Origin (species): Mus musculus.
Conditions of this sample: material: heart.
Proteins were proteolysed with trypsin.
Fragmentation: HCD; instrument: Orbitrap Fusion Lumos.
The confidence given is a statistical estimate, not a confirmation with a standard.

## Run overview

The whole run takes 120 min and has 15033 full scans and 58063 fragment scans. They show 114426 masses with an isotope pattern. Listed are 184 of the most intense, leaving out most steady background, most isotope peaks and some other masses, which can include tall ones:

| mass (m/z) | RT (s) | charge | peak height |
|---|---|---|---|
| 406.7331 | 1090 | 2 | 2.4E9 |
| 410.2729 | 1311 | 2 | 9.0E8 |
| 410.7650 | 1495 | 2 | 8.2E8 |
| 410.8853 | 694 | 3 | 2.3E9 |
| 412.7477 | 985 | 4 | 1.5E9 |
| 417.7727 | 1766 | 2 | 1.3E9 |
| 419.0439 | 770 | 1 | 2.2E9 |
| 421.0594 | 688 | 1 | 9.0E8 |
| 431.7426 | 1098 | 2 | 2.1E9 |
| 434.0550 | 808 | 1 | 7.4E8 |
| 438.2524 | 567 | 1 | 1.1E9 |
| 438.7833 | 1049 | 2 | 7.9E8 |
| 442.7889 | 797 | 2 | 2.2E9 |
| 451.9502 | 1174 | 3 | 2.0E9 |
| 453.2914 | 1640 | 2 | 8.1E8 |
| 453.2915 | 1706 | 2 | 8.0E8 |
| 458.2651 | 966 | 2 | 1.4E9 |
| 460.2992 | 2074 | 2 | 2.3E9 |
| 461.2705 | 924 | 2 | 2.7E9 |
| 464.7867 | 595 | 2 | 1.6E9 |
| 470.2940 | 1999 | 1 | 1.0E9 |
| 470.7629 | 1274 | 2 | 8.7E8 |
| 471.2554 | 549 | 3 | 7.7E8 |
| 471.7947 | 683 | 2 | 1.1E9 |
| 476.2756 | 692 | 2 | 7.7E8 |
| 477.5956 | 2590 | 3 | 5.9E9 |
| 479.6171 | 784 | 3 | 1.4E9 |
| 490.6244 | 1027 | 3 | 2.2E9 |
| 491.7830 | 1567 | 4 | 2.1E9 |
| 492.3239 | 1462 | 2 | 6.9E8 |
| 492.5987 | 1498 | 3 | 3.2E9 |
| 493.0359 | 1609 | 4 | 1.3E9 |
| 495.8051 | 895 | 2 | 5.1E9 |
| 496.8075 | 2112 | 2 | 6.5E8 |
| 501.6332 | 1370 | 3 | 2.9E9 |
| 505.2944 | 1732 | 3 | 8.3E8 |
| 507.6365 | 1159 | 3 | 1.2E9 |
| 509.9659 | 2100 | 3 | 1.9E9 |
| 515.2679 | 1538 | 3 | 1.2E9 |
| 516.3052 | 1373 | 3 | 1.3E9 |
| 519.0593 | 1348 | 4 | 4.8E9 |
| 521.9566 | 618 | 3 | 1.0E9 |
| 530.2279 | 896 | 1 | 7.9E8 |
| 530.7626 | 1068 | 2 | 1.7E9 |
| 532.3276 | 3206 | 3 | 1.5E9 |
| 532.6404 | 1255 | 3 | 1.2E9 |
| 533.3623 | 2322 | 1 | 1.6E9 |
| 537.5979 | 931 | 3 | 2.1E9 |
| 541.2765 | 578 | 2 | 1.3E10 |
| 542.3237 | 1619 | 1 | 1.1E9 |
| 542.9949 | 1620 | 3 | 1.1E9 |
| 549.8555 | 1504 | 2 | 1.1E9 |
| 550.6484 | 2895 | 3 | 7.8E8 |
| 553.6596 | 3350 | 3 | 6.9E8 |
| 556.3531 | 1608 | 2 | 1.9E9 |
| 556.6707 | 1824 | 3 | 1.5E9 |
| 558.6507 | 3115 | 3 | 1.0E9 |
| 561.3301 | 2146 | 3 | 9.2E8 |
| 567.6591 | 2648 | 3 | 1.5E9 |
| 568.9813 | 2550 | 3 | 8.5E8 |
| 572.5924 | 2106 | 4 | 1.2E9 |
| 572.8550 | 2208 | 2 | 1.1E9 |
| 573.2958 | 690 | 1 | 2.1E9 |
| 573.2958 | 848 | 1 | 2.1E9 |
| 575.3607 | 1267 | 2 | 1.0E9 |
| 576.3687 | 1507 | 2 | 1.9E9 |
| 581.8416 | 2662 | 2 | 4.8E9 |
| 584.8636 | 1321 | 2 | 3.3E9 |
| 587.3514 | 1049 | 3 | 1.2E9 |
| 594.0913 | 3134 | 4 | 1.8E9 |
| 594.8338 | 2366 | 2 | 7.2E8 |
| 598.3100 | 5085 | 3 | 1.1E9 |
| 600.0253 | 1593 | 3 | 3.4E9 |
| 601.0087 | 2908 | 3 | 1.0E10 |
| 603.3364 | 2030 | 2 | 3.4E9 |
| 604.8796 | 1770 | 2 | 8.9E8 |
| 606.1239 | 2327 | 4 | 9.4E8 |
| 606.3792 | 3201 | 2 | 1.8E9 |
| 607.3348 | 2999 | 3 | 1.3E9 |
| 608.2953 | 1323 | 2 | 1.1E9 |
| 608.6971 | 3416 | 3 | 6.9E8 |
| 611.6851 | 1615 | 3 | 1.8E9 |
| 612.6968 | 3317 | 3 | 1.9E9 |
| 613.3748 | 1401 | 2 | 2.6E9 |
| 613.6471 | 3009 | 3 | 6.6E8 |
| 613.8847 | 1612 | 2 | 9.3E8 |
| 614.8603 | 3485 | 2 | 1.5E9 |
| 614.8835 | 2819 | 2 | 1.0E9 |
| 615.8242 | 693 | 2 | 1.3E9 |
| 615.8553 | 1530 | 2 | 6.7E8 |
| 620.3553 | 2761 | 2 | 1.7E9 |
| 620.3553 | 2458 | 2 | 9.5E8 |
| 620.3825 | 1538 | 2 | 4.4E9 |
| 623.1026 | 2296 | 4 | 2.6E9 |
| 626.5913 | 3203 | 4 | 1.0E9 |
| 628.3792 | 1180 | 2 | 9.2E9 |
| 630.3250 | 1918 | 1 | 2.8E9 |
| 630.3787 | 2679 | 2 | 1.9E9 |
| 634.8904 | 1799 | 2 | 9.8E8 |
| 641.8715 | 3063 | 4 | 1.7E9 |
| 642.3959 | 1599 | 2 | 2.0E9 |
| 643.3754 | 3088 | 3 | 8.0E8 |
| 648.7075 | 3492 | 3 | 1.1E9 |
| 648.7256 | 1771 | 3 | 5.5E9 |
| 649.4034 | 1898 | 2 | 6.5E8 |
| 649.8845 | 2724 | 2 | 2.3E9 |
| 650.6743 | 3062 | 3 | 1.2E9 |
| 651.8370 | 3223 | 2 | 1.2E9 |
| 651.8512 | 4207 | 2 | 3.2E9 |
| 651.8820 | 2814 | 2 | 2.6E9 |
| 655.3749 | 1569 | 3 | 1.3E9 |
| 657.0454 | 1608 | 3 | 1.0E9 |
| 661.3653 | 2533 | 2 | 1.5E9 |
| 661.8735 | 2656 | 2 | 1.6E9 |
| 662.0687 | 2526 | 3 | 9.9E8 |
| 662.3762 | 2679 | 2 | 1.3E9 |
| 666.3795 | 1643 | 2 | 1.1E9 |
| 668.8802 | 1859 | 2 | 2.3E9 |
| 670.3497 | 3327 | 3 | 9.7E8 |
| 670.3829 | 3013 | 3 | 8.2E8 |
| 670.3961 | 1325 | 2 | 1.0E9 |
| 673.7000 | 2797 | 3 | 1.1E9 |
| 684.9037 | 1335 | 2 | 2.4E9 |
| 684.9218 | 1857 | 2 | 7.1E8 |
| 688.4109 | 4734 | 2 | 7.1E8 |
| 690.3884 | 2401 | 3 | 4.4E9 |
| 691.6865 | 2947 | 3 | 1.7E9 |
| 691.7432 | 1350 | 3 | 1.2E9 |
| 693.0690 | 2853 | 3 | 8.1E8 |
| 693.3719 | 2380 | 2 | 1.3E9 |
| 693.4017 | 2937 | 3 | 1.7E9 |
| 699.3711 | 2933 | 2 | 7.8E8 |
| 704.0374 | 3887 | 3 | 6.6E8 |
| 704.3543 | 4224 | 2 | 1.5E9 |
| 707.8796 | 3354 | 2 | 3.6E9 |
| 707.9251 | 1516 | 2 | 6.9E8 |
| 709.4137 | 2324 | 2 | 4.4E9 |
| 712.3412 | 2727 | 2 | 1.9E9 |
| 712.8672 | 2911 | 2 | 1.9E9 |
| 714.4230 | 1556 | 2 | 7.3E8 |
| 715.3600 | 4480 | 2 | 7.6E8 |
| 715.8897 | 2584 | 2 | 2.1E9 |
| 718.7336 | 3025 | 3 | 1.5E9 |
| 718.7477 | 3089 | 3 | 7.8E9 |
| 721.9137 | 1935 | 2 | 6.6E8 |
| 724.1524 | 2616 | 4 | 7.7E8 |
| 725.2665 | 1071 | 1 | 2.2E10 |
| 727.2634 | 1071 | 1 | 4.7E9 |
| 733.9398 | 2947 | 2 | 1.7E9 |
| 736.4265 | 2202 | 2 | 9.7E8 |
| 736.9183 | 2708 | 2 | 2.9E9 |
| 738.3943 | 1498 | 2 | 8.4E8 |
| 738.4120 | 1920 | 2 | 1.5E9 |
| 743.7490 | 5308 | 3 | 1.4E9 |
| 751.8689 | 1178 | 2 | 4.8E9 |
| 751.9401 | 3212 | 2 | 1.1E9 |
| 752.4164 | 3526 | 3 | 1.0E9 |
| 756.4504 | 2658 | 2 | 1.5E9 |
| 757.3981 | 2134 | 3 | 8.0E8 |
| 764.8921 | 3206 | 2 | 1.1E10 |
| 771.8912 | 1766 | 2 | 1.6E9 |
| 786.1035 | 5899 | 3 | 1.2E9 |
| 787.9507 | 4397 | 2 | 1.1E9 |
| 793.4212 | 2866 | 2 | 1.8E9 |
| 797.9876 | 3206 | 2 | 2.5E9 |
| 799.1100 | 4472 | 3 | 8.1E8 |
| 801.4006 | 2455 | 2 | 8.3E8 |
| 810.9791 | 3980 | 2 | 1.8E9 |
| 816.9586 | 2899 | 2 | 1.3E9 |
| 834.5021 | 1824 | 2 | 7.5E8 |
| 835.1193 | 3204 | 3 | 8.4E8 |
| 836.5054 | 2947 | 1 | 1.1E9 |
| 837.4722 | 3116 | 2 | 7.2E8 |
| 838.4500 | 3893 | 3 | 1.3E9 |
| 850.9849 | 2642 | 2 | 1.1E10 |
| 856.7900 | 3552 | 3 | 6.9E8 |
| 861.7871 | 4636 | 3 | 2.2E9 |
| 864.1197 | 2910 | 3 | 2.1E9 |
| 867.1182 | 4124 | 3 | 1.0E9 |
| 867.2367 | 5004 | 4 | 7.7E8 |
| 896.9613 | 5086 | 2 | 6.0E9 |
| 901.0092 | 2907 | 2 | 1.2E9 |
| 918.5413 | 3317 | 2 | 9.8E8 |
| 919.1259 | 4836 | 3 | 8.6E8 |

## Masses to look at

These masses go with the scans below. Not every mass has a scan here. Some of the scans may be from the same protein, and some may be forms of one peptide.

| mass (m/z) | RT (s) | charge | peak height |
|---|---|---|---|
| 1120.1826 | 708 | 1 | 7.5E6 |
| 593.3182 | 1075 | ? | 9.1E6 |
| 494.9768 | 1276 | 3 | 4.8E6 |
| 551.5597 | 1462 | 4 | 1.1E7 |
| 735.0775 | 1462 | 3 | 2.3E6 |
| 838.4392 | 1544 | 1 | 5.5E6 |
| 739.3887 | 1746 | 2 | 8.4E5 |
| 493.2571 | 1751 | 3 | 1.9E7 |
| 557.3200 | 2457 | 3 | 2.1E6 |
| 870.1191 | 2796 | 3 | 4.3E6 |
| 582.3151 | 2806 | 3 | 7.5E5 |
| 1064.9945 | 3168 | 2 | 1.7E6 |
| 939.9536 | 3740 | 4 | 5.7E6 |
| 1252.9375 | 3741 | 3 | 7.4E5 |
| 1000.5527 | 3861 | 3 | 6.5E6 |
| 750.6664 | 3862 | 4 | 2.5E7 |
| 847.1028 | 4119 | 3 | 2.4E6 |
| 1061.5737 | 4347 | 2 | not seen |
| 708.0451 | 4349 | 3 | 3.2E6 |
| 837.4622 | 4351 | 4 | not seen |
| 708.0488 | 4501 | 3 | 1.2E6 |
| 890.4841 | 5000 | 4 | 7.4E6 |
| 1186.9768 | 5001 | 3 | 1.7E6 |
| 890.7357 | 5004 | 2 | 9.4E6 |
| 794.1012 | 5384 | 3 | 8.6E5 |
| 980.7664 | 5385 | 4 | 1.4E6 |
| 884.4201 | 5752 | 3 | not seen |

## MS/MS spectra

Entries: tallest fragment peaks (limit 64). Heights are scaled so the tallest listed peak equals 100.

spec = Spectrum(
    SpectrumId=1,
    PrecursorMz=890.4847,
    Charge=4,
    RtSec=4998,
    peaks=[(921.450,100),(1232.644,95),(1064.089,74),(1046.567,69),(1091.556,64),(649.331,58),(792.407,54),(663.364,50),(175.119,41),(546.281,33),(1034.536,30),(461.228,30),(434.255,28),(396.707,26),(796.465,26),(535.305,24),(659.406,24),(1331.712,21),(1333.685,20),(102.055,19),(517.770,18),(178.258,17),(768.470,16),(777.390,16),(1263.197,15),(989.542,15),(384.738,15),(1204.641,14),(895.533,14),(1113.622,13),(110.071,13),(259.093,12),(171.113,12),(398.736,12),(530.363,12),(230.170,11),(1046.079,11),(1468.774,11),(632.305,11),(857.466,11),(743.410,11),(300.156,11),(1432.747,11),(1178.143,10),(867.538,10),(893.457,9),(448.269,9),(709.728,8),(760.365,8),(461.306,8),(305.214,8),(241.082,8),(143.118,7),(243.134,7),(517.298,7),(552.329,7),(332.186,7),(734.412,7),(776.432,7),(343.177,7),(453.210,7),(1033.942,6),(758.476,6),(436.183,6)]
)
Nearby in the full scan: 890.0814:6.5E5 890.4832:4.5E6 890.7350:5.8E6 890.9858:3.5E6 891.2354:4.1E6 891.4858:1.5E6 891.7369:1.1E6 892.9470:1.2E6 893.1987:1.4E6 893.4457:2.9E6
Match: [+304.2071]-ETQEELGLEVPK[+304.2071]EHVWGVLQPVYDR
Certainty: near certain, 99%
From: Mitochondrial coenzyme A diphosphatase NUDT8 (Nudt8, Q9CR24)
Labelled peaks:
102.06  immonium E
110.07  immonium H
143.12  LG-CO internal
171.11  LG internal
175.12  y1
241.08  EE-H2O internal
243.13  EL internal
259.09  EE internal
300.16  ELG internal
305.21  cleaved tag
343.18  VWG internal
434.26  b1
436.18  y3-NH3
453.21  y3
517.30  b2-H2O
530.36  PK[+304.2071] internal
535.31  b2
632.31  y5-NH3
649.33  y5
659.41  PK[+304.2071]E internal
663.36  b3
709.73  y15³⁺
743.41  b14³⁺
758.48  EVPK[+304.2071] internal
760.37  y6-NH3
776.43  b15³⁺
777.39  y6
792.41  b4
796.47  PK[+304.2071]EH internal
857.47  b17³⁺
893.46  a5
895.53  PK[+304.2071]EHV internal
921.45  b5
989.54  y8
1034.54  b6
1046.08  b13²⁺
1046.57  y9
1064.09  y15²⁺
1091.56  b7
1113.62  y16²⁺
1178.14  y17²⁺
1204.64  b8
1232.64  y10
1263.20  y19²⁺
1331.71  y11
1333.69  b9
1432.75  b10
1468.77  y12

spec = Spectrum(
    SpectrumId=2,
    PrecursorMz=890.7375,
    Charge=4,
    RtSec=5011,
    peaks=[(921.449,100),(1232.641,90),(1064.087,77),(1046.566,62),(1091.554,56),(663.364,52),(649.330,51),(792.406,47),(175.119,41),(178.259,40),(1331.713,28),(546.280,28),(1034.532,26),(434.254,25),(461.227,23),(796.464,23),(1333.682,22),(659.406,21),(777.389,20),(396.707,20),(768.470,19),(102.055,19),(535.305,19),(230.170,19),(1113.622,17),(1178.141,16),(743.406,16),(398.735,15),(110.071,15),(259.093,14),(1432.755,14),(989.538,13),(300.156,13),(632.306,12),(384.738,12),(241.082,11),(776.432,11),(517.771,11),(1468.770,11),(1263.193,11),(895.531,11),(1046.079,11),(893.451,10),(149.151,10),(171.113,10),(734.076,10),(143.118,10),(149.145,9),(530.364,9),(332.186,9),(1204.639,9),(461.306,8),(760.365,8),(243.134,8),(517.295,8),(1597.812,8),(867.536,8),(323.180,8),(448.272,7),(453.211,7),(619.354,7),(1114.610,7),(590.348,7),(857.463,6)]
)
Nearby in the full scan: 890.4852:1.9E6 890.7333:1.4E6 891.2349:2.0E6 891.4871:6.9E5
Match: [+304.2071]-ETQEELGLEVPK[+304.2071]EHVWGVLQPVYDR as its M+1 isotope
Certainty: near certain, 99%
From: Mitochondrial coenzyme A diphosphatase NUDT8 (Nudt8, Q9CR24)
Labelled peaks:
102.06  immonium E
110.07  immonium H
143.12  LG-CO internal
171.11  LG internal
175.12  y1
241.08  EE-H2O internal
243.13  EL internal
259.09  EE internal
300.16  ELG internal
434.25  b1
453.21  y3
517.30  b2-H2O
530.36  PK[+304.2071] internal
535.31  b2
632.31  y5-NH3
649.33  y5
659.41  PK[+304.2071]E internal
663.36  b3
743.41  b14³⁺
760.37  y6-NH3
776.43  b15³⁺
777.39  y6
792.41  b4
796.46  PK[+304.2071]EH internal
857.46  b17³⁺
893.45  a5
895.53  PK[+304.2071]EHV internal
921.45  b5
989.54  y8
1034.53  b6
1046.08  b13²⁺
1046.57  y9
1064.09  y15²⁺
1091.55  b7
1113.62  y16²⁺
1114.61  b14²⁺
1178.14  y17²⁺
1204.64  b8
1232.64  y10
1263.19  y19²⁺
1331.71  y11
1333.68  b9
1432.76  b10
1468.77  y12
1597.81  y13

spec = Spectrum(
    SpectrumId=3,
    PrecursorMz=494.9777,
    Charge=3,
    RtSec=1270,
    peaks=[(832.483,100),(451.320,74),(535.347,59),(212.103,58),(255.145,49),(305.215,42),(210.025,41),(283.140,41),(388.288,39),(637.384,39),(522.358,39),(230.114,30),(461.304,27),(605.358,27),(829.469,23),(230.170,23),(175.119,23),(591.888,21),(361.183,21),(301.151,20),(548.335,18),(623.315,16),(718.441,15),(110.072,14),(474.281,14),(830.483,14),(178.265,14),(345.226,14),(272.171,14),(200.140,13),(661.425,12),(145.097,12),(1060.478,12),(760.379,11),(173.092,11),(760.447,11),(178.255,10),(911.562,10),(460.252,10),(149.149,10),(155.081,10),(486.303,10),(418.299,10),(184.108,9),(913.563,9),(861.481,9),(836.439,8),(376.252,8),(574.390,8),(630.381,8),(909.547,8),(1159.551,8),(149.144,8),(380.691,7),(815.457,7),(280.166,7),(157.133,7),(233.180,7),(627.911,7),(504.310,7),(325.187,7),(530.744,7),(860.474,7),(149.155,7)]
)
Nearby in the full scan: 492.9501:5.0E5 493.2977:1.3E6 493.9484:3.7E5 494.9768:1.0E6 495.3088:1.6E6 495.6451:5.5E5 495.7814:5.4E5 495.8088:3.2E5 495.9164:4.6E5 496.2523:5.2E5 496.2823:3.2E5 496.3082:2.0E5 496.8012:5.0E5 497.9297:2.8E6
Match: GATAIK[+304.2071]DAK[+304.2071]
Certainty: near certain, 99%
From: Phosphoglycerate mutase 2 (Pgam2, O70250)
Labelled peaks:
212.10  b3-H2O
230.11  b3
283.14  b4-H2O
301.15  b4
305.22  cleaved tag
451.32  y1
522.36  y2
535.35  y4²⁺
591.89  y5²⁺
637.38  y3
661.43  IK[+304.2071]D internal

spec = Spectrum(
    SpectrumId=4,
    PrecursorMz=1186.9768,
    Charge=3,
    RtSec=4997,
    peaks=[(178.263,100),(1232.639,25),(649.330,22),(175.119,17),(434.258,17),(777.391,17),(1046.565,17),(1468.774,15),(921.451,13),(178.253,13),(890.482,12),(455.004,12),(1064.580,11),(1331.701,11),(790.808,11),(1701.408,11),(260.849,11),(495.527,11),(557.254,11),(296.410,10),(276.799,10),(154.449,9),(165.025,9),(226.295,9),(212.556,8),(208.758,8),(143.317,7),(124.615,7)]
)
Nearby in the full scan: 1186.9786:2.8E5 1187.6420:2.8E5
Same neutral mass as scan 1, at another charge and at about the same time. Recurring here: scan 1's b5, y1, y5, y6, y9, y10, y11 and y12.
Match: [+304.2071]-ETQEELGLEVPK[+304.2071]EHVWGVLQPVYDR
Certainty: very likely, 90%
From: Mitochondrial coenzyme A diphosphatase NUDT8 (Nudt8, Q9CR24)
Labelled peaks:
175.12  y1
434.26  b1
649.33  y5
777.39  y6
890.48  y7
921.45  b5
1046.57  y9
1232.64  y10
1331.70  y11
1468.77  y12

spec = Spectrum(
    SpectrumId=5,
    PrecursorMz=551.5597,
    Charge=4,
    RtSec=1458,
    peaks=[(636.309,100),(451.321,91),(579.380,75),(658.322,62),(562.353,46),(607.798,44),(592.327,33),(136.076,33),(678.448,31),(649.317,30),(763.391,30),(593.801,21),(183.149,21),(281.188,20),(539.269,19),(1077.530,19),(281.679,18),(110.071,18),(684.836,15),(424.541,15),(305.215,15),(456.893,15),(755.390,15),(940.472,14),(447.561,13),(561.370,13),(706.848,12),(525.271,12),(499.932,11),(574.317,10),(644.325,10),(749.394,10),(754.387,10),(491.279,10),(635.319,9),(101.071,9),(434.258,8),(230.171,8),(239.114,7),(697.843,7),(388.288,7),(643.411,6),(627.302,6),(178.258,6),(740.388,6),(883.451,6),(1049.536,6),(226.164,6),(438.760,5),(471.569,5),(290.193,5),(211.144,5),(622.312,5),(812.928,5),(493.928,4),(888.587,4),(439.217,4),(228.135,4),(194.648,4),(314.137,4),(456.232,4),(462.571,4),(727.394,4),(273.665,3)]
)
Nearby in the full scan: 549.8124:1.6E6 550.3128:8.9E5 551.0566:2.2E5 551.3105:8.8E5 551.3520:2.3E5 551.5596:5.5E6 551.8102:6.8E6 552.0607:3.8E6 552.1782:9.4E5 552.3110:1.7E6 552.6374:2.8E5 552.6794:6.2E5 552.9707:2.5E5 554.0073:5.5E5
Match: [+304.2071]-EGTYQGHHTPIVQK[+304.2071]
Certainty: near certain, 99%
From: Cytochrome c oxidase subunit 3 (mt-Co3, P00416)
Labelled peaks:
101.07  immonium Q
110.07  immonium H
136.08  immonium Y
183.15  PI-CO internal
211.14  PI internal
226.16  y1²⁺
228.14  VQ internal
239.11  HT internal
281.68  y2-NH3²⁺
290.19  y2²⁺
305.22  cleaved tag
434.26  b1
439.22  b9³⁺
451.32  y1
471.57  b10³⁺
491.28  b2
539.27  b7²⁺
561.37  y2-H2O
562.35  y2-NH3
574.32  b3-H2O
579.38  y2
592.33  b3
607.80  b8²⁺
649.32  b9-H2O²⁺
658.32  b9²⁺
678.45  y3
697.84  b10-H2O²⁺
706.85  b10²⁺
727.39  a4
754.39  b11-H2O²⁺
755.39  b4
763.39  b11²⁺
812.93  b12²⁺
883.45  b5
888.59  y5
940.47  b6
1049.54  a7
1077.53  b7

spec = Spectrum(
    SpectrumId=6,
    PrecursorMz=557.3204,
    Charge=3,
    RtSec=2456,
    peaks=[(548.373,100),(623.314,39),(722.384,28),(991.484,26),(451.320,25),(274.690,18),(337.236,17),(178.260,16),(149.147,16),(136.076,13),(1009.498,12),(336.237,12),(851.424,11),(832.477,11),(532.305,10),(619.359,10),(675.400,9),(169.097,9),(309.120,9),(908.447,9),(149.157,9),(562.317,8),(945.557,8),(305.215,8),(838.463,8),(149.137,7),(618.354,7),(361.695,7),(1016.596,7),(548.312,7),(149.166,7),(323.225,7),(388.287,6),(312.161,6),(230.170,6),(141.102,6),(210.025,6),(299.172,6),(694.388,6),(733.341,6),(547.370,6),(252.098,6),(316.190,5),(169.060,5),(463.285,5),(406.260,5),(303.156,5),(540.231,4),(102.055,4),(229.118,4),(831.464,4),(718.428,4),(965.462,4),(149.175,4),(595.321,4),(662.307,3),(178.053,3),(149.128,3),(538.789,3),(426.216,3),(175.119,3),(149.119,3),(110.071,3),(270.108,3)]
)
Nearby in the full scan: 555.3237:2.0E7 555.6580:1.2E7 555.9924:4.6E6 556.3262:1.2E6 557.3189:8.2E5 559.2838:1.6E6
Match: [+304.2071]-GTC[+57.0215]VEGTIPK[+304.2071]
Certainty: near certain, 99%
From: Ubiquitin carboxyl-terminal hydrolase 7 (Usp7, Q6A4J8)
Labelled peaks:
102.06  immonium E
229.12  VE internal
274.69  y2²⁺
305.22  cleaved tag
451.32  y1
463.29  b2
548.37  y2
595.32  a3
623.31  b3
694.39  a4
722.38  b4
851.42  b5
908.45  b6
991.48  b7-H2O
1009.50  b7
Further peaks fit a co-eluting peptide: [+304.2071]-QELYVAAQGAC[+57.0215]R, 3+, precursor 557.29. Ions: y1 175.12, b2 562.32, y6 662.31, b3 675.40, y7 733.34, b4 838.46

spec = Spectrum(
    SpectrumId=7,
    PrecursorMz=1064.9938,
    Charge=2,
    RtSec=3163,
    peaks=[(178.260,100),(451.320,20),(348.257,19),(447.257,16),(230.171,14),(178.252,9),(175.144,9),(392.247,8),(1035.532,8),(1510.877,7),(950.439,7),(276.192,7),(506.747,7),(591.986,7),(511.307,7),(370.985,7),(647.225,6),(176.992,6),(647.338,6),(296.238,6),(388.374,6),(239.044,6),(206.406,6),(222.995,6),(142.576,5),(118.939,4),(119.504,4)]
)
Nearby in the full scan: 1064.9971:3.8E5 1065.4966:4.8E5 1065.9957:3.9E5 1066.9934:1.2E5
Match: not identified

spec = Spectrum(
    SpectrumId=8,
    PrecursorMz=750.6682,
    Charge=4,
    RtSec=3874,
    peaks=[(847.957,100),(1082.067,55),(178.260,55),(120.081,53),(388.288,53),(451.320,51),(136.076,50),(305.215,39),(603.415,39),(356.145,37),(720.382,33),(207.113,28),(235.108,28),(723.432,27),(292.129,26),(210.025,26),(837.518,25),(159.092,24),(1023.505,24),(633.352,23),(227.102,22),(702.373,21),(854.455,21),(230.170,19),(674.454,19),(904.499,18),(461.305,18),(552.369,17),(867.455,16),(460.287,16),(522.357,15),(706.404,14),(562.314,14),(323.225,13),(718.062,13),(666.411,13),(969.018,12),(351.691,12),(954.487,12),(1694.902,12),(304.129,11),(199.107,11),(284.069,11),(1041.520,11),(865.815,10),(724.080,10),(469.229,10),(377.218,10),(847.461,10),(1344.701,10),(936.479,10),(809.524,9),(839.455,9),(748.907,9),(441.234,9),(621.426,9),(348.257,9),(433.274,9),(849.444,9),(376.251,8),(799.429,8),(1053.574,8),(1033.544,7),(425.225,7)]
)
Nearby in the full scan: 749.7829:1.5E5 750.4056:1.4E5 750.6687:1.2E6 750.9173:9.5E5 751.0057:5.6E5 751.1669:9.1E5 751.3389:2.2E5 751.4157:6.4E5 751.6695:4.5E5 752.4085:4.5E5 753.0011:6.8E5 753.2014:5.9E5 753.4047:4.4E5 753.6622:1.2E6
Match: YAGLK[+304.2071]PEELPTC[+57.0215]ESLK[+304.2071]DTIAR
Certainty: near certain, 99%
From: Phosphoglycerate mutase 2 (Pgam2, O70250)
Labelled peaks:
136.08  immonium Y
207.11  a2
235.11  b2
292.13  b3
305.22  cleaved tag
356.15  PEE internal
441.23  ELPT internal
460.29  y4
469.23  PEEL internal
603.42  GLK[+304.2071] internal
674.45  AGLK[+304.2071] internal
748.91  y10²⁺
799.43  y11²⁺
809.52  a5
837.52  b5
847.46  b17³⁺
847.96  y12²⁺
865.82  y17³⁺
904.50  y13²⁺
969.02  y14²⁺
1033.54  y15²⁺
1082.07  y16²⁺
1694.90  y12

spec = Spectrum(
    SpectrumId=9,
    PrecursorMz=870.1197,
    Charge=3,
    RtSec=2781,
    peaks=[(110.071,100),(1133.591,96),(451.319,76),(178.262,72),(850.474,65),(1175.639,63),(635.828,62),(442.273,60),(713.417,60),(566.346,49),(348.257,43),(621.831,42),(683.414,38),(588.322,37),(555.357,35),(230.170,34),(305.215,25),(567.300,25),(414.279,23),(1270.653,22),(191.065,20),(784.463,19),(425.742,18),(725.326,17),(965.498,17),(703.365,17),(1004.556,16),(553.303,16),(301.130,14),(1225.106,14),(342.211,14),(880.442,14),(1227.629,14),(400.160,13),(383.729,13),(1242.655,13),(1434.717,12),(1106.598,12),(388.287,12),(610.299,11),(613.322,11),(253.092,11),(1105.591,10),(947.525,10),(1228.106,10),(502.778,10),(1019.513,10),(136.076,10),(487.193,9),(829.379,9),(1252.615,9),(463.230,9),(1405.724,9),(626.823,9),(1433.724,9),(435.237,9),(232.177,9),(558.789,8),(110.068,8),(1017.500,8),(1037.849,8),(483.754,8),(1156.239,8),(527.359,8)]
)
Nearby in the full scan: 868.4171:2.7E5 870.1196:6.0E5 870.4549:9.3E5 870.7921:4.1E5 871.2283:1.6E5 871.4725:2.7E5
Match: [+304.2071]-HLQTYGEHYPLDHFDK[+304.2071]
Certainty: near certain, 99%
From: a variant or close relative of 2-oxoisovalerate dehydrogenase subunit alpha, mitochondrial (Bckdha, P50136)
Labelled peaks:
110.07  immonium H
136.08  immonium Y
253.09  DH internal
301.13  HY internal
305.22  cleaved tag
342.21  b3²⁺
383.73  b4-H2O²⁺
400.16  DHF internal
414.28  a1
425.74  y4²⁺
442.27  b1
451.32  y1
463.23  PLDH internal
487.19  YGEH internal
502.78  b6²⁺
527.36  a2
555.36  b2
558.79  b7-NH3²⁺
566.35  y2
567.30  b7²⁺
588.32  y7²⁺
610.30  PLDHF internal
626.82  b8-H2O²⁺
635.83  b8²⁺
683.41  b3
713.42  y3
725.33  PLDHFD internal
784.46  b4
850.47  y4
947.53  b5
965.50  y5
1004.56  b6
1105.59  a7
1106.60  a7 isotope
1133.59  b7
1175.64  y7
1242.66  a8
1270.65  b8
1405.72  a9
1433.72  b9
1434.72  b9 isotope

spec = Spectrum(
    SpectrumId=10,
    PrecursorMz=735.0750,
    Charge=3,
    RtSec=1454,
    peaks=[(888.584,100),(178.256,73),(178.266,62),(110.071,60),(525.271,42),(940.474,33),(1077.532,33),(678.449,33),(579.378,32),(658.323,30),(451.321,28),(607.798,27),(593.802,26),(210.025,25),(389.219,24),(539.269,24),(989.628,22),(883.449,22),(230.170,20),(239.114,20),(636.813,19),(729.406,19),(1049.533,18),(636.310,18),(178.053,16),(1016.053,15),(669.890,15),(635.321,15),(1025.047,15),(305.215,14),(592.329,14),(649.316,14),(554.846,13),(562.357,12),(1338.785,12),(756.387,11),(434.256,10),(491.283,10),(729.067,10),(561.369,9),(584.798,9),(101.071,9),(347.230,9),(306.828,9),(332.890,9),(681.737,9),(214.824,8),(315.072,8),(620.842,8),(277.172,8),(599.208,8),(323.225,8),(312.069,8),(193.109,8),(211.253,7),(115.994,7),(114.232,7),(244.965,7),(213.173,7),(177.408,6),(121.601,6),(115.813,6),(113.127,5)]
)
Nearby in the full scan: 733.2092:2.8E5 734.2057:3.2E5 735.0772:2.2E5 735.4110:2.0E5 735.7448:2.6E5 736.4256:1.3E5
The same neutral mass as scan 5, in a different charge state and at about the same time. Shared peaks include scan 5's b7, b7²⁺, b8²⁺, b9²⁺, y1, y2, y3 and y5.
Match: [+304.2071]-EGTYQGHHTPIVQK[+304.2071]
Certainty: near certain, 99%
From: Cytochrome c oxidase subunit 3 (mt-Co3, P00416)
Labelled peaks:
101.07  immonium Q
110.07  immonium H
239.11  HT internal
305.22  cleaved tag
434.26  b1
451.32  y1
491.28  b2
539.27  b7²⁺
554.85  y7-H2O²⁺
561.37  y2-H2O
562.36  y2-NH3
579.38  y2
592.33  b3
607.80  b8²⁺
649.32  b9-H2O²⁺
658.32  b9²⁺
678.45  y3
729.07  prec-H2O³⁺
729.41  prec-NH3³⁺
883.45  b5
888.58  y5
940.47  b6
989.63  y6
1049.53  a7
1077.53  b7

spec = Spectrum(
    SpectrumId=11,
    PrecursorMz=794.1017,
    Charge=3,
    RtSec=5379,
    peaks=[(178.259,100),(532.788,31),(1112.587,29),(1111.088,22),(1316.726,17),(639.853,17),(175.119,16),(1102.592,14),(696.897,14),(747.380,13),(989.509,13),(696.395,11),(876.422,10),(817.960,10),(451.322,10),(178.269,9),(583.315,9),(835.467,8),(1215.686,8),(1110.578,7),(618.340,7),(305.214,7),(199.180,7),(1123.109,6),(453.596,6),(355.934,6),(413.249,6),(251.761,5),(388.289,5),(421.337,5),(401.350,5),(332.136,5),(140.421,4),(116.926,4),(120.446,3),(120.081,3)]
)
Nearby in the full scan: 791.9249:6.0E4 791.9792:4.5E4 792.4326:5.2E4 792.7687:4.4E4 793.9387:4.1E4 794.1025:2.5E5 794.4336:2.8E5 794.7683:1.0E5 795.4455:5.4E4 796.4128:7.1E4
Match: [+304.2071]-DRYLPDTLLLEEC[+57.0215]GLLR
Certainty: near certain, 99%
From: Catechol O-methyltransferase (Comt, O88587)
Labelled peaks:
175.12  y1
305.21  cleaved tag
532.79  b6²⁺
583.32  b7²⁺
618.34  y5
639.85  b8²⁺
696.40  b9²⁺
696.90  b9²⁺ isotope
747.38  y6
835.47  b4-NH3
876.42  y7
989.51  y8
1102.59  y9
1215.69  y10
1316.73  y11

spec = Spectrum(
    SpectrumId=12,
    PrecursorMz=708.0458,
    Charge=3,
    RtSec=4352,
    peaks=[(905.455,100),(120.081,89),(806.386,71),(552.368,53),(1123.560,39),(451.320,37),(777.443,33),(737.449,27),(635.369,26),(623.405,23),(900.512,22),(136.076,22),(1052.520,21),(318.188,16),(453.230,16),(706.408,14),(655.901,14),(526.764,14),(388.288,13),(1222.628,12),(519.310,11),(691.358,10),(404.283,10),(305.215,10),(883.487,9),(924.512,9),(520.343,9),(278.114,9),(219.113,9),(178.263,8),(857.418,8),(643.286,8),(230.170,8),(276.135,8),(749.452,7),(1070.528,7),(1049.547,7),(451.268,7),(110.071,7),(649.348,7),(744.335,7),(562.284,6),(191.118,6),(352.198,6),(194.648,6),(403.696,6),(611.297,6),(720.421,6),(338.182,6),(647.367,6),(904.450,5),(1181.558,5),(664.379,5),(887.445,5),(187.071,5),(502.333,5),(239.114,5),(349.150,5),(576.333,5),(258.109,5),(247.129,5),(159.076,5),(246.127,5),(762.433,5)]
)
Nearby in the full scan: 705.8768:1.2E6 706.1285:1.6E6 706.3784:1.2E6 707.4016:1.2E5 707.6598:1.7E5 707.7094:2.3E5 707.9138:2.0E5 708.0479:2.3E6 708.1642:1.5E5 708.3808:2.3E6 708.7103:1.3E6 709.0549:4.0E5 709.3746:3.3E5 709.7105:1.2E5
Match: [+304.2071]-VDGN[+0.9840]DVFAVYNATK[+304.2071]
Certainty: very likely, 90%
From: 2-oxoisovalerate dehydrogenase subunit alpha, mitochondrial (Bckdha, P50136)
Labelled peaks:
120.08  immonium F
136.08  immonium Y
191.12  FA-CO internal
219.11  FA internal
278.11  YN internal
305.22  cleaved tag
349.15  YNA internal
404.28  b1
451.32  y1
519.31  b2
552.37  y2
576.33  b3
623.41  y3
691.36  b4
720.42  y4-NH3
737.45  y4
806.39  b5
883.49  y5-NH3
887.45  b6-H2O
900.51  y5
905.46  b6
1052.52  b7
1123.56  b8
1222.63  b9

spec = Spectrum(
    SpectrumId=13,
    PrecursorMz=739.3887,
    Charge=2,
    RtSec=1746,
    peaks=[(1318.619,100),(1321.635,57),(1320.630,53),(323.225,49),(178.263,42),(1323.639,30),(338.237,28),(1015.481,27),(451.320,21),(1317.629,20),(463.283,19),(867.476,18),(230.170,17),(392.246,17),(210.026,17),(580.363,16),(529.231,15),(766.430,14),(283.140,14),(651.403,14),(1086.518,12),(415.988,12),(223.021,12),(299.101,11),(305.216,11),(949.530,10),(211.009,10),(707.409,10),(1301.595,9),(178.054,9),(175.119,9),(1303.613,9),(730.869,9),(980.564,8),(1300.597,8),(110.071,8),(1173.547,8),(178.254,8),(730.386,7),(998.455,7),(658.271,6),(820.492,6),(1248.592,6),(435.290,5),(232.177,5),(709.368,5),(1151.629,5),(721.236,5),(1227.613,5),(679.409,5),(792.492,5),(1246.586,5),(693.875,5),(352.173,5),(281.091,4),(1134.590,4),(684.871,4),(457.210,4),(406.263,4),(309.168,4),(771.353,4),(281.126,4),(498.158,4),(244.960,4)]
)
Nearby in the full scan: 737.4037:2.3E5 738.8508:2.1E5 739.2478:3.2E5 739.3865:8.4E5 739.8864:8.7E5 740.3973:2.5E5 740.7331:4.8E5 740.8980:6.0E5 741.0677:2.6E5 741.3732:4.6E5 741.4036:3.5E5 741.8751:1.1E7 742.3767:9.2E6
Match: [+304.2071]-SAPFIEC[+57.0215]HGR
Certainty: very likely, 90%
From: Collagen alpha-1(IV) chain (Col4a1, P02463)
Labelled peaks:
110.07  immonium H
175.12  y1
305.22  cleaved tag
352.17  y3-NH3
392.25  b1
435.29  a2
463.28  b2
529.23  y4
658.27  y5
679.41  a4
707.41  b4
730.39  prec-H2O²⁺
730.87  prec-NH3²⁺
771.35  y6
792.49  a5
820.49  b5
949.53  b6
998.46  y8-NH3
1015.48  y8
1086.52  y9

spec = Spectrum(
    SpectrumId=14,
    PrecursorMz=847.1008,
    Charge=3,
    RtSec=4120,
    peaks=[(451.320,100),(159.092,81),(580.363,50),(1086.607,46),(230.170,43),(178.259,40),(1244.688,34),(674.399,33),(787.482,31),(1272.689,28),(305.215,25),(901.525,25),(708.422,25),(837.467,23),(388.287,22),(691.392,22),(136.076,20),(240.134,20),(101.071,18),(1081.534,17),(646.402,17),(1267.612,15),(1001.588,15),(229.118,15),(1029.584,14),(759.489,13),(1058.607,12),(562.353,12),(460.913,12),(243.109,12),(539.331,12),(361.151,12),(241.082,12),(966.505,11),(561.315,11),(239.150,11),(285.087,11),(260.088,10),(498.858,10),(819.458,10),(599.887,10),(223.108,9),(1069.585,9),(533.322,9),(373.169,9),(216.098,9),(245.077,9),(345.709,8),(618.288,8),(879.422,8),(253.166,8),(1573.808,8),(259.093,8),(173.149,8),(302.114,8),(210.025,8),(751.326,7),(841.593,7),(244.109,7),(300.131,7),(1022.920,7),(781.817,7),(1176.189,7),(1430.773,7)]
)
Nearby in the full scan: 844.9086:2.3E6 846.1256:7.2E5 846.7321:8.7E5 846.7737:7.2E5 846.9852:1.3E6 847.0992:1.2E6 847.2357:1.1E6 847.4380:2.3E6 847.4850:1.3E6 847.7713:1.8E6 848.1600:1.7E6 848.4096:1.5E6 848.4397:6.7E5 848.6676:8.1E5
Match: LRQYLLNQGWWDEEQEK[+304.2071]
Certainty: near certain, 99%
From: 2-oxoisovalerate dehydrogenase subunit alpha, mitochondrial (Bckdha, P50136)
Labelled peaks:
101.07  immonium Q
136.08  immonium Y
159.09  immonium W
241.08  EE-H2O internal
243.11  NQ internal
244.11  GW internal
245.08  DE internal
253.17  b2-NH3
259.09  EE internal
300.13  NQG internal
302.11  WD internal
305.22  cleaved tag
345.71  y3-H2O²⁺
373.17  WW internal
451.32  y1
533.32  a4
561.32  b4
562.35  y2-H2O
580.36  y2
646.40  a5
674.40  b5
691.39  y3-NH3
708.42  y3
759.49  a6
787.48  b6
819.46  y4-H2O
837.47  y4
901.53  b7
966.51  y5
1001.59  a8
1029.58  b8
1058.61  a9
1069.59  b9-NH3
1081.53  y6
1086.61  b9
1244.69  a10
1267.61  y7
1272.69  b10

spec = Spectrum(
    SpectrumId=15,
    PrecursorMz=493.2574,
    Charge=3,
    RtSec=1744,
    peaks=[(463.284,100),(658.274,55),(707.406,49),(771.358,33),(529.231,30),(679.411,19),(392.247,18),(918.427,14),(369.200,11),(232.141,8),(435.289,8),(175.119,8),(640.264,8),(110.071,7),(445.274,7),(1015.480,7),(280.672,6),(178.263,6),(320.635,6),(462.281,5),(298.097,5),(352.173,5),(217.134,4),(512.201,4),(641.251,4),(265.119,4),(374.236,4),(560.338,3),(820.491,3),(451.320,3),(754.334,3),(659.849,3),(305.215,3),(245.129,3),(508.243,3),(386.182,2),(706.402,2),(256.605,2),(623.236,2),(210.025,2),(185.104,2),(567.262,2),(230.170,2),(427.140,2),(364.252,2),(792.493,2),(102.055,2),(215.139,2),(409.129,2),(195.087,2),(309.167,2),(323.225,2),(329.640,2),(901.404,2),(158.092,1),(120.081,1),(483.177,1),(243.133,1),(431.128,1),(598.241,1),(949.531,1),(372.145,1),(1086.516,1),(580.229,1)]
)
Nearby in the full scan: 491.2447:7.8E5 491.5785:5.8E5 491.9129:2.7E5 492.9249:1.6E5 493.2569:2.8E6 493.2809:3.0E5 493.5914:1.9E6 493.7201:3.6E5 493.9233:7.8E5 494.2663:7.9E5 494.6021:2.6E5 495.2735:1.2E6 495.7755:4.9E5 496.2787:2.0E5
Same neutral mass as scan 13, at another charge and at about the same time. Recurring here: that scan's b5, b6, y1, y4, y5, y6, y8 and y9.
Match: [+304.2071]-SAPFIEC[+57.0215]HGR
Certainty: near certain, 99%
From: Collagen alpha-1(IV) chain (Col4a1, P02463)
Labelled peaks:
102.06  immonium E
110.07  immonium H
120.08  immonium F
158.09  y1-NH3
175.12  y1
185.10  y3²⁺
195.09  HG internal
215.14  IE-CO internal
217.13  PF-CO internal
232.14  y2
243.13  IE internal
245.13  PF internal
256.61  y4-NH3²⁺
265.12  y4²⁺
298.10  C[+57.0215]H internal
305.22  cleaved tag
320.64  y5-H2O²⁺
329.64  y5²⁺
352.17  y3-NH3
364.25  a1
369.20  y3
386.18  y6²⁺
392.25  b1
409.13  EC[+57.0215]H-H2O internal
427.14  EC[+57.0215]H internal
435.29  a2
445.27  b2-H2O
463.28  b2
508.24  y8²⁺
512.20  y4-NH3
529.23  y4
560.34  b3
640.26  y5-H2O
641.25  y5-NH3
658.27  y5
679.41  a4
707.41  b4
754.33  y6-NH3
771.36  y6
792.49  a5
820.49  b5
901.40  y7-NH3
918.43  y7
949.53  b6
1015.48  y8
1086.52  y9

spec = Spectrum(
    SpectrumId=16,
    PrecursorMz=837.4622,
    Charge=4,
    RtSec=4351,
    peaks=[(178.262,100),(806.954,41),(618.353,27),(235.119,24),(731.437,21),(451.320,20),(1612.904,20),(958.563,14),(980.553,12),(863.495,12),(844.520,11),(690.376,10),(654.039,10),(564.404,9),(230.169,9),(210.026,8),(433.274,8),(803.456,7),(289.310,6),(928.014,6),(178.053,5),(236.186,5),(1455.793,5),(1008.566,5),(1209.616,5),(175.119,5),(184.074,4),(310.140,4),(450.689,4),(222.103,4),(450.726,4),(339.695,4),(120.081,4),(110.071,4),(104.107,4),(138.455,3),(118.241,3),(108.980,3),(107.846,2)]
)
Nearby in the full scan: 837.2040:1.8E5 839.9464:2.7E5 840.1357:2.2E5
Match: [+304.2071]-QGQIINPSEDPHLPQEEVLK[+304.2071]FYR as its M+1 isotope
Certainty: very likely, 90%
From: 2-oxoisovalerate dehydrogenase subunit alpha, mitochondrial (Bckdha, P50136)
Labelled peaks:
110.07  immonium H
120.08  immonium F
175.12  y1
235.12  PH internal
433.27  b1
618.35  b3
654.04  y13³⁺
731.44  b4
806.95  y10²⁺
844.52  b5
863.50  y11²⁺
958.56  b6
980.55  y13²⁺
1612.90  y10

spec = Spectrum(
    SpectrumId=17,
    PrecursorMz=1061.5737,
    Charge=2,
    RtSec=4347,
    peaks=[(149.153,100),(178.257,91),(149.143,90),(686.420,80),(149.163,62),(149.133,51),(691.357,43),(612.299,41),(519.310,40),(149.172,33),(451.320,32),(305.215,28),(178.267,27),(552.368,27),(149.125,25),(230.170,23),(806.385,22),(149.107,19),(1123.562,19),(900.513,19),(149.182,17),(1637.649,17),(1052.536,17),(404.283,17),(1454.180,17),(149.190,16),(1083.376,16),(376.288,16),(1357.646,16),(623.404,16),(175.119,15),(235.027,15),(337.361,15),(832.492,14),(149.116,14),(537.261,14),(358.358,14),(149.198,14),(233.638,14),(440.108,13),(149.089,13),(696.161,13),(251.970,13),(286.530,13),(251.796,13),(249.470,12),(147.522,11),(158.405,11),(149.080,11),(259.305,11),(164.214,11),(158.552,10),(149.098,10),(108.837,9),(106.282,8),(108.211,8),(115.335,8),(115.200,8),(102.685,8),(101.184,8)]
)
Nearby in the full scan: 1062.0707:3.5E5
The same neutral mass as scan 12, at another charge and at about the same time. Shared peaks include that scan's b2, b4, b5, b8, y1, y2, y3 and y5.
Match: [+304.2071]-VDGN[+0.9840]DVFAVYNATK[+304.2071]
Certainty: near certain, 98%
From: 2-oxoisovalerate dehydrogenase subunit alpha, mitochondrial (Bckdha, P50136)
Labelled peaks:
305.22  cleaved tag
376.29  a1
404.28  b1
451.32  y1
519.31  b2
552.37  y2
623.40  y3
691.36  b4
806.39  b5
900.51  y5
1123.56  b8

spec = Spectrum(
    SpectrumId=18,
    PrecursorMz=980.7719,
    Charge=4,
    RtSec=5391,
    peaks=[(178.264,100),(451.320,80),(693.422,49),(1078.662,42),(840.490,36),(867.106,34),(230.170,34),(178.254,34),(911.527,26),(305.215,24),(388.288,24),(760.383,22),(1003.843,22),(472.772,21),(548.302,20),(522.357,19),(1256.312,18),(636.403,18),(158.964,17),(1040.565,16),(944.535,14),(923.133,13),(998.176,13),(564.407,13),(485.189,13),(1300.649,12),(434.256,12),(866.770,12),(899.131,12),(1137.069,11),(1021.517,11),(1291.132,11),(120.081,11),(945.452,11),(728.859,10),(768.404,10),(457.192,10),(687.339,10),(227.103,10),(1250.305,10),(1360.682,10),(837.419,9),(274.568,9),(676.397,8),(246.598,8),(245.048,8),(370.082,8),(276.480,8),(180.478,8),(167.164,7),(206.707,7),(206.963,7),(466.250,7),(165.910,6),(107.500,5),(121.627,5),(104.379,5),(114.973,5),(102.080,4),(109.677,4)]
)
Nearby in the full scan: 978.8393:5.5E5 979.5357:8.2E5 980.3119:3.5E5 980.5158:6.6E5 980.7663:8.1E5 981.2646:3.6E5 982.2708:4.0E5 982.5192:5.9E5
Match: [+304.2071]-EESGK[+304.2071]M[+15.9949]QGTLEDQIISAN[+0.9840]PLLEAFGNAK[+304.2071]
Certainty: toss-up, 45%
Other possibilities: [+304.2071]-EESGK[+304.2071]M[+15.9949]Q[+0.9840]GTLEDQIISANPLLEAFGNAK[+304.2071] - long shot, 10%; [+304.2071]-EESGK[+304.2071]M[+15.9949]QGTLEDQ[+0.9840]IISANPLLEAFGNAK[+304.2071] - long shot, 10%; [+304.2071]-EESGK[+304.2071]M[+15.9949]QGTLEDQIISANPLLEAFGNAK[+304.2071] as its M+1 isotope - long shot, 10%
From: Myosin-8 (Myh8, P13542), if the peptide is right
Labelled peaks under the best match:
120.08  immonium F
305.22  cleaved tag
434.26  b1
451.32  y1
522.36  y2
636.40  y3
676.40  y4-NH3
693.42  y4
840.49  y5
911.53  y6
1040.57  y7

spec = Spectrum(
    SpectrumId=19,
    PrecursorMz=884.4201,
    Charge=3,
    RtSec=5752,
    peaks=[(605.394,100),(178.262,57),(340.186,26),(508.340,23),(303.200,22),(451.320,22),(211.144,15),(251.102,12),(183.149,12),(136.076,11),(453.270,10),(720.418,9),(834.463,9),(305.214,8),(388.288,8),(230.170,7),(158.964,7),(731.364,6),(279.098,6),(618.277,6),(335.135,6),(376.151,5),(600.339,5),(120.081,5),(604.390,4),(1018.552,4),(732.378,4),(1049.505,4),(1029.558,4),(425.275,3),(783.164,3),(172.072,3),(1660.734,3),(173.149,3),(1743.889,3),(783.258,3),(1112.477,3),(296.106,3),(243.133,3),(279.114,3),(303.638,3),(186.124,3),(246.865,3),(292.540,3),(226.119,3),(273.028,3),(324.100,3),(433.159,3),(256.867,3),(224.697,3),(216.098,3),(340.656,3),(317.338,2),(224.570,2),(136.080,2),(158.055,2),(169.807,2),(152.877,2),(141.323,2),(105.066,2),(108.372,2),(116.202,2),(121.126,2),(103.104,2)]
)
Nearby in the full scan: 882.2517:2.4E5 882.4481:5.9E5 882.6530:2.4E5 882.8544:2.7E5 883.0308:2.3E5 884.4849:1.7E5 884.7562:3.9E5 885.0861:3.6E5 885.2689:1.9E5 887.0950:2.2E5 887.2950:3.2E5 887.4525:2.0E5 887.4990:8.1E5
Match: DYPLELFMSQC[+57.0215]YGNVNDPGK[+304.2071]
Certainty: very likely, 90%
From: 2-oxoisovalerate dehydrogenase subunit alpha, mitochondrial (Bckdha, P50136)
Labelled peaks:
120.08  immonium F
136.08  immonium Y
172.07  GN internal
183.15  PL-CO internal
211.14  PL internal
216.10  SQ internal
243.13  LE internal
251.10  a2
279.10  b2
279.11  FM internal
296.11  C[+57.0215]Y-CO internal
303.20  y3²⁺
305.21  cleaved tag
324.10  C[+57.0215]Y internal
335.14  YGN internal
340.19  PLE internal
376.15  b3
451.32  y1
453.27  PLEL internal
508.34  y2
600.34  PLELF internal
605.39  y3
618.28  b5
720.42  y4
731.36  b6
834.46  y5
1029.56  y7-H2O

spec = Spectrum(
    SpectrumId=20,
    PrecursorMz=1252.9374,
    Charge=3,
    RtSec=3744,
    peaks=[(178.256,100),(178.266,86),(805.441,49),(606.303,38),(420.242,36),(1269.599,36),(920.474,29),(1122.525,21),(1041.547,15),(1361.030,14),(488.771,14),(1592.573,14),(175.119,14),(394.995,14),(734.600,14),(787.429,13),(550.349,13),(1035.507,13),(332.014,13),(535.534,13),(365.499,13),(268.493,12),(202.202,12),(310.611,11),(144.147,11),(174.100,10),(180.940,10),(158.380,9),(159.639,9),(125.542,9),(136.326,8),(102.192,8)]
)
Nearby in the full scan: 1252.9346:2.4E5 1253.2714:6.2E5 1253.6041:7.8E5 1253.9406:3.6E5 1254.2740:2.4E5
Match: [+304.2071]-DGEPIENEEEDDEK[+304.2071]HIFSDDSSELTIR
Certainty: very likely, 90%
From: Neural cell adhesion molecule 1 (Ncam1, P13595)
Labelled peaks:
175.12  y1
420.24  b1
606.30  b3
787.43  y7-H2O
805.44  y7
920.47  y8
1035.51  y9
1122.53  y10
1269.60  y11

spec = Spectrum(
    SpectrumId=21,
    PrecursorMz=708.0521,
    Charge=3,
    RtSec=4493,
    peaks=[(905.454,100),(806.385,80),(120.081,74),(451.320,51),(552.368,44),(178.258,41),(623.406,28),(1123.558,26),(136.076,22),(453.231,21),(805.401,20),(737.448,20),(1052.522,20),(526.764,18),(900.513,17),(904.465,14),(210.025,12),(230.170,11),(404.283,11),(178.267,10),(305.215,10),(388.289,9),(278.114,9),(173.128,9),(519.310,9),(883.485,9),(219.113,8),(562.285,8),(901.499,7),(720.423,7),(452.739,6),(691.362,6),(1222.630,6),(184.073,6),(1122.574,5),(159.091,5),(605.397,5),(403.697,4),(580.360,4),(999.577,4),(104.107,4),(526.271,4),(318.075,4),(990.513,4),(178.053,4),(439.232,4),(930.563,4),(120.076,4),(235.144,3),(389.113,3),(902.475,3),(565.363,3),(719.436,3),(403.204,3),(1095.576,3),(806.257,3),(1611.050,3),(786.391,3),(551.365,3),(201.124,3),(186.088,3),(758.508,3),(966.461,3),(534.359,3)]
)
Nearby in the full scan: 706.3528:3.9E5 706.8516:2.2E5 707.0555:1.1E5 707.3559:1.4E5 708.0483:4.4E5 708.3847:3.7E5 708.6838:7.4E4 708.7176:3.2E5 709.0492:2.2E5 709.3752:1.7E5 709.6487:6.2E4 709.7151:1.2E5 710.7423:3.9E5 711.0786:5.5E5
The same neutral mass as scan 17, in a different charge state, but 2 min later. The peaks in common include scan 17's b2, b4, b5, b8, y1, y2, y3 and y5.
Match: [+304.2071]-VDGN[+0.9840]DVFAVYNATK[+304.2071]
Certainty: very likely, 95%
From: 2-oxoisovalerate dehydrogenase subunit alpha, mitochondrial (Bckdha, P50136)
Labelled peaks:
120.08  immonium F
136.08  immonium Y
186.09  NA internal
219.11  FA internal
278.11  YN internal
305.22  cleaved tag
404.28  b1
451.32  y1
519.31  b2
534.36  y2-H2O
552.37  y2
605.40  y3-H2O
623.41  y3
691.36  b4
719.44  y4-H2O
720.42  y4-NH3
737.45  y4
806.39  b5
883.49  y5-NH3
900.51  y5
905.45  b6
999.58  y6
1052.52  b7
1123.56  b8
1222.63  b9

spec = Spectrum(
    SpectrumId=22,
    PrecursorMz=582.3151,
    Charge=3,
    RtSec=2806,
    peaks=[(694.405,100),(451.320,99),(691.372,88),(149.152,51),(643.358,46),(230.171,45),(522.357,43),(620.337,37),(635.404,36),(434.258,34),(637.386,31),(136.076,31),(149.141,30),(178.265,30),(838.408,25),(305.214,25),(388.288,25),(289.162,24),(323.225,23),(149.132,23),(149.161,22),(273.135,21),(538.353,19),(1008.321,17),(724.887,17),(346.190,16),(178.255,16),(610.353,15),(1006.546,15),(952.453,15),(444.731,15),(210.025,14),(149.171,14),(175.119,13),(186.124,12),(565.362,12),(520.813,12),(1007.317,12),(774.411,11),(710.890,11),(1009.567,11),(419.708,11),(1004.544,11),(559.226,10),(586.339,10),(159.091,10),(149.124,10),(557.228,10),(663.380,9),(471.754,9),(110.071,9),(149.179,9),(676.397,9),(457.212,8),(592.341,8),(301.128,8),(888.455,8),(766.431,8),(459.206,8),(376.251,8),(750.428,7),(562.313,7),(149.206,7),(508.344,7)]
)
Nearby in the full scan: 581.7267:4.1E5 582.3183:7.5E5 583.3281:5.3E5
Match: [+304.2071]-EWAM[+15.9949]NVGDAK[+304.2071]
Certainty: very likely, 90%
From: Catechol O-methyltransferase (Comt, O88587)
Labelled peaks:
159.09  immonium W
305.21  cleaved tag
434.26  b1
451.32  y1
522.36  y2
592.34  a2
620.34  b2
637.39  y3
663.38  a3
676.40  y4-H2O
691.37  b3
694.41  y4
774.41  b4-CH4SO
838.41  b4
888.46  b5-CH4SO
952.45  b5

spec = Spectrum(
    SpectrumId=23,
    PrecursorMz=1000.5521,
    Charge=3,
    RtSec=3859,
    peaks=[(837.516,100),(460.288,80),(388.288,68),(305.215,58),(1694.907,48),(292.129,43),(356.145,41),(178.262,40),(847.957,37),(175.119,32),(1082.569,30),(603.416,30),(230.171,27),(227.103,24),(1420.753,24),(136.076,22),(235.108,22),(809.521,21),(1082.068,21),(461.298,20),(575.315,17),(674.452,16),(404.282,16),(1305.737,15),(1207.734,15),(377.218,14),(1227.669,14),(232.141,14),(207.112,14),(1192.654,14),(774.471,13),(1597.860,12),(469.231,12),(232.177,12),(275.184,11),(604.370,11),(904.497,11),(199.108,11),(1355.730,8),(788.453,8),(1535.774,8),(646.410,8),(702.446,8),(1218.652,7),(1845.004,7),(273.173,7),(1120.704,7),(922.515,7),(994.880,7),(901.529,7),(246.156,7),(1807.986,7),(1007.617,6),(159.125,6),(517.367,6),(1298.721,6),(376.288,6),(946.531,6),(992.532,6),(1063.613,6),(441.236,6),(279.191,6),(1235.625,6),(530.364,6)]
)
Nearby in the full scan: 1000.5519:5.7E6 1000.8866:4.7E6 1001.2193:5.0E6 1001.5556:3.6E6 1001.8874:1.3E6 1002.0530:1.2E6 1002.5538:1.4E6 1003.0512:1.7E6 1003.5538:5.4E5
The same neutral mass as scan 8, in a different charge state and at about the same time. Recurring here: that scan's b2, b3, b5, y4, y12, y12²⁺, y13²⁺ and y16²⁺.
Match: YAGLK[+304.2071]PEELPTC[+57.0215]ESLK[+304.2071]DTIAR
Certainty: near certain, 99%
From: Phosphoglycerate mutase 2 (Pgam2, O70250)
Labelled peaks:
136.08  immonium Y
175.12  y1
199.11  PT internal
207.11  a2
227.10  PE internal
235.11  b2
246.16  y2
292.13  b3
305.22  cleaved tag
356.15  PEE internal
441.24  ELPT internal
460.29  y4
469.23  PEEL internal
530.36  K[+304.2071]P internal
575.32  y5
603.42  GLK[+304.2071] internal
604.37  y8²⁺
674.45  AGLK[+304.2071] internal
788.45  K[+304.2071]PEE internal
809.52  a5
837.52  b5
847.96  y12²⁺
904.50  y13²⁺
922.52  y19³⁺
994.88  prec-NH3³⁺
1007.62  y6
1063.61  b7
1082.07  y16²⁺
1082.57  y16²⁺ isotope
1120.70  y7
1192.65  b8
1207.73  y8
1305.74  b9
1597.86  y11
1694.91  y12
1807.99  y13

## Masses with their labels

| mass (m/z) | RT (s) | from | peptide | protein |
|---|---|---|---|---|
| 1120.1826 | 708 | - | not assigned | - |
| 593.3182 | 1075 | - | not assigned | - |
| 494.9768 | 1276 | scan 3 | GATAIK[+304.2071]DAK[+304.2071] | Pgam2 |
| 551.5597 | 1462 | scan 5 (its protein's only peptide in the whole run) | [+304.2071]-EGTYQGHHTPIVQK[+304.2071] | mt-Co3 (rests on one peptide) |
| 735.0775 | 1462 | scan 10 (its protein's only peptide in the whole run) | [+304.2071]-EGTYQGHHTPIVQK[+304.2071] | mt-Co3 (rests on one peptide) |
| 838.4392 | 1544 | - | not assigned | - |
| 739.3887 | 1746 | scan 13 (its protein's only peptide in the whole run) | [+304.2071]-SAPFIEC[+57.0215]HGR | Col4a1 (rests on one peptide) |
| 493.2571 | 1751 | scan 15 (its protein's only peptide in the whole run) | [+304.2071]-SAPFIEC[+57.0215]HGR | Col4a1 (rests on one peptide) |
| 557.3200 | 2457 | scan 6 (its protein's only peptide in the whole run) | [+304.2071]-GTC[+57.0215]VEGTIPK[+304.2071] | Usp7 (rests on one peptide) |
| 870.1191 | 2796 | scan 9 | [+304.2071]-HLQTYGEHYPLDHFDK[+304.2071] | a variant or close relative of Bckdha |
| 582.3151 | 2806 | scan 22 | [+304.2071]-EWAM[+15.9949]NVGDAK[+304.2071] | Comt |
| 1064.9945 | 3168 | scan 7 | not assigned | - |
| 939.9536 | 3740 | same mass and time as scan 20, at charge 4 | [+304.2071]-DGEPIENEEEDDEK[+304.2071]HIFSDDSSELTIR | Ncam1 |
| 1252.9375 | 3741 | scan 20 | [+304.2071]-DGEPIENEEEDDEK[+304.2071]HIFSDDSSELTIR | Ncam1 |
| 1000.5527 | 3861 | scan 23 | YAGLK[+304.2071]PEELPTC[+57.0215]ESLK[+304.2071]DTIAR | Pgam2 |
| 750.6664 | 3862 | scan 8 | YAGLK[+304.2071]PEELPTC[+57.0215]ESLK[+304.2071]DTIAR | Pgam2 |
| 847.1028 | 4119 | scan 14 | LRQYLLNQGWWDEEQEK[+304.2071] | Bckdha |
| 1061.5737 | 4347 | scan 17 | [+304.2071]-VDGN[+0.9840]DVFAVYNATK[+304.2071] | Bckdha |
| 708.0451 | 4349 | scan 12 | [+304.2071]-VDGN[+0.9840]DVFAVYNATK[+304.2071] | Bckdha |
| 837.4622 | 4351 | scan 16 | [+304.2071]-QGQIINPSEDPHLPQEEVLK[+304.2071]FYR as its M+1 isotope | Bckdha |
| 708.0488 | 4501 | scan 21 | [+304.2071]-VDGN[+0.9840]DVFAVYNATK[+304.2071] | Bckdha |
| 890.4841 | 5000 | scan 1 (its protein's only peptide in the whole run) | [+304.2071]-ETQEELGLEVPK[+304.2071]EHVWGVLQPVYDR | Nudt8 (rests on one peptide) |
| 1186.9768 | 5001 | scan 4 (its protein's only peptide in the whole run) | [+304.2071]-ETQEELGLEVPK[+304.2071]EHVWGVLQPVYDR | Nudt8 (rests on one peptide) |
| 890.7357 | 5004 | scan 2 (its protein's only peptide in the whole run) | [+304.2071]-ETQEELGLEVPK[+304.2071]EHVWGVLQPVYDR as its M+1 isotope | Nudt8 (rests on one peptide) |
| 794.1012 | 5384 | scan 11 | [+304.2071]-DRYLPDTLLLEEC[+57.0215]GLLR | Comt |
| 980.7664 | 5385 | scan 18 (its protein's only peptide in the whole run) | [+304.2071]-EESGK[+304.2071]M[+15.9949]QGTLEDQIISAN[+0.9840]PLLEAFGNAK[+304.2071] (only a guess) | Myh8, if the peptide is right (rests on one peptide) |
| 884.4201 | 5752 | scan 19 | DYPLELFMSQC[+57.0215]YGNVNDPGK[+304.2071] | Bckdha |

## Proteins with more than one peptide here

- Scans 3, 8 and 23: 2 peptides of Phosphoglycerate mutase 2 (Pgam2, O70250). These scans cover residues 41-49 and 142-162 of its 253 residues.
- Scans 9, 12, 14, 16, 17, 19 and 21: 5 peptides of 2-oxoisovalerate dehydrogenase subunit alpha, mitochondrial (Bckdha, P50136) or of its close relatives.
- Scans 11 and 22: 2 peptides of Catechol O-methyltransferase (Comt, O88587). These scans cover residues 80-89 and 188-204 of its 265 residues.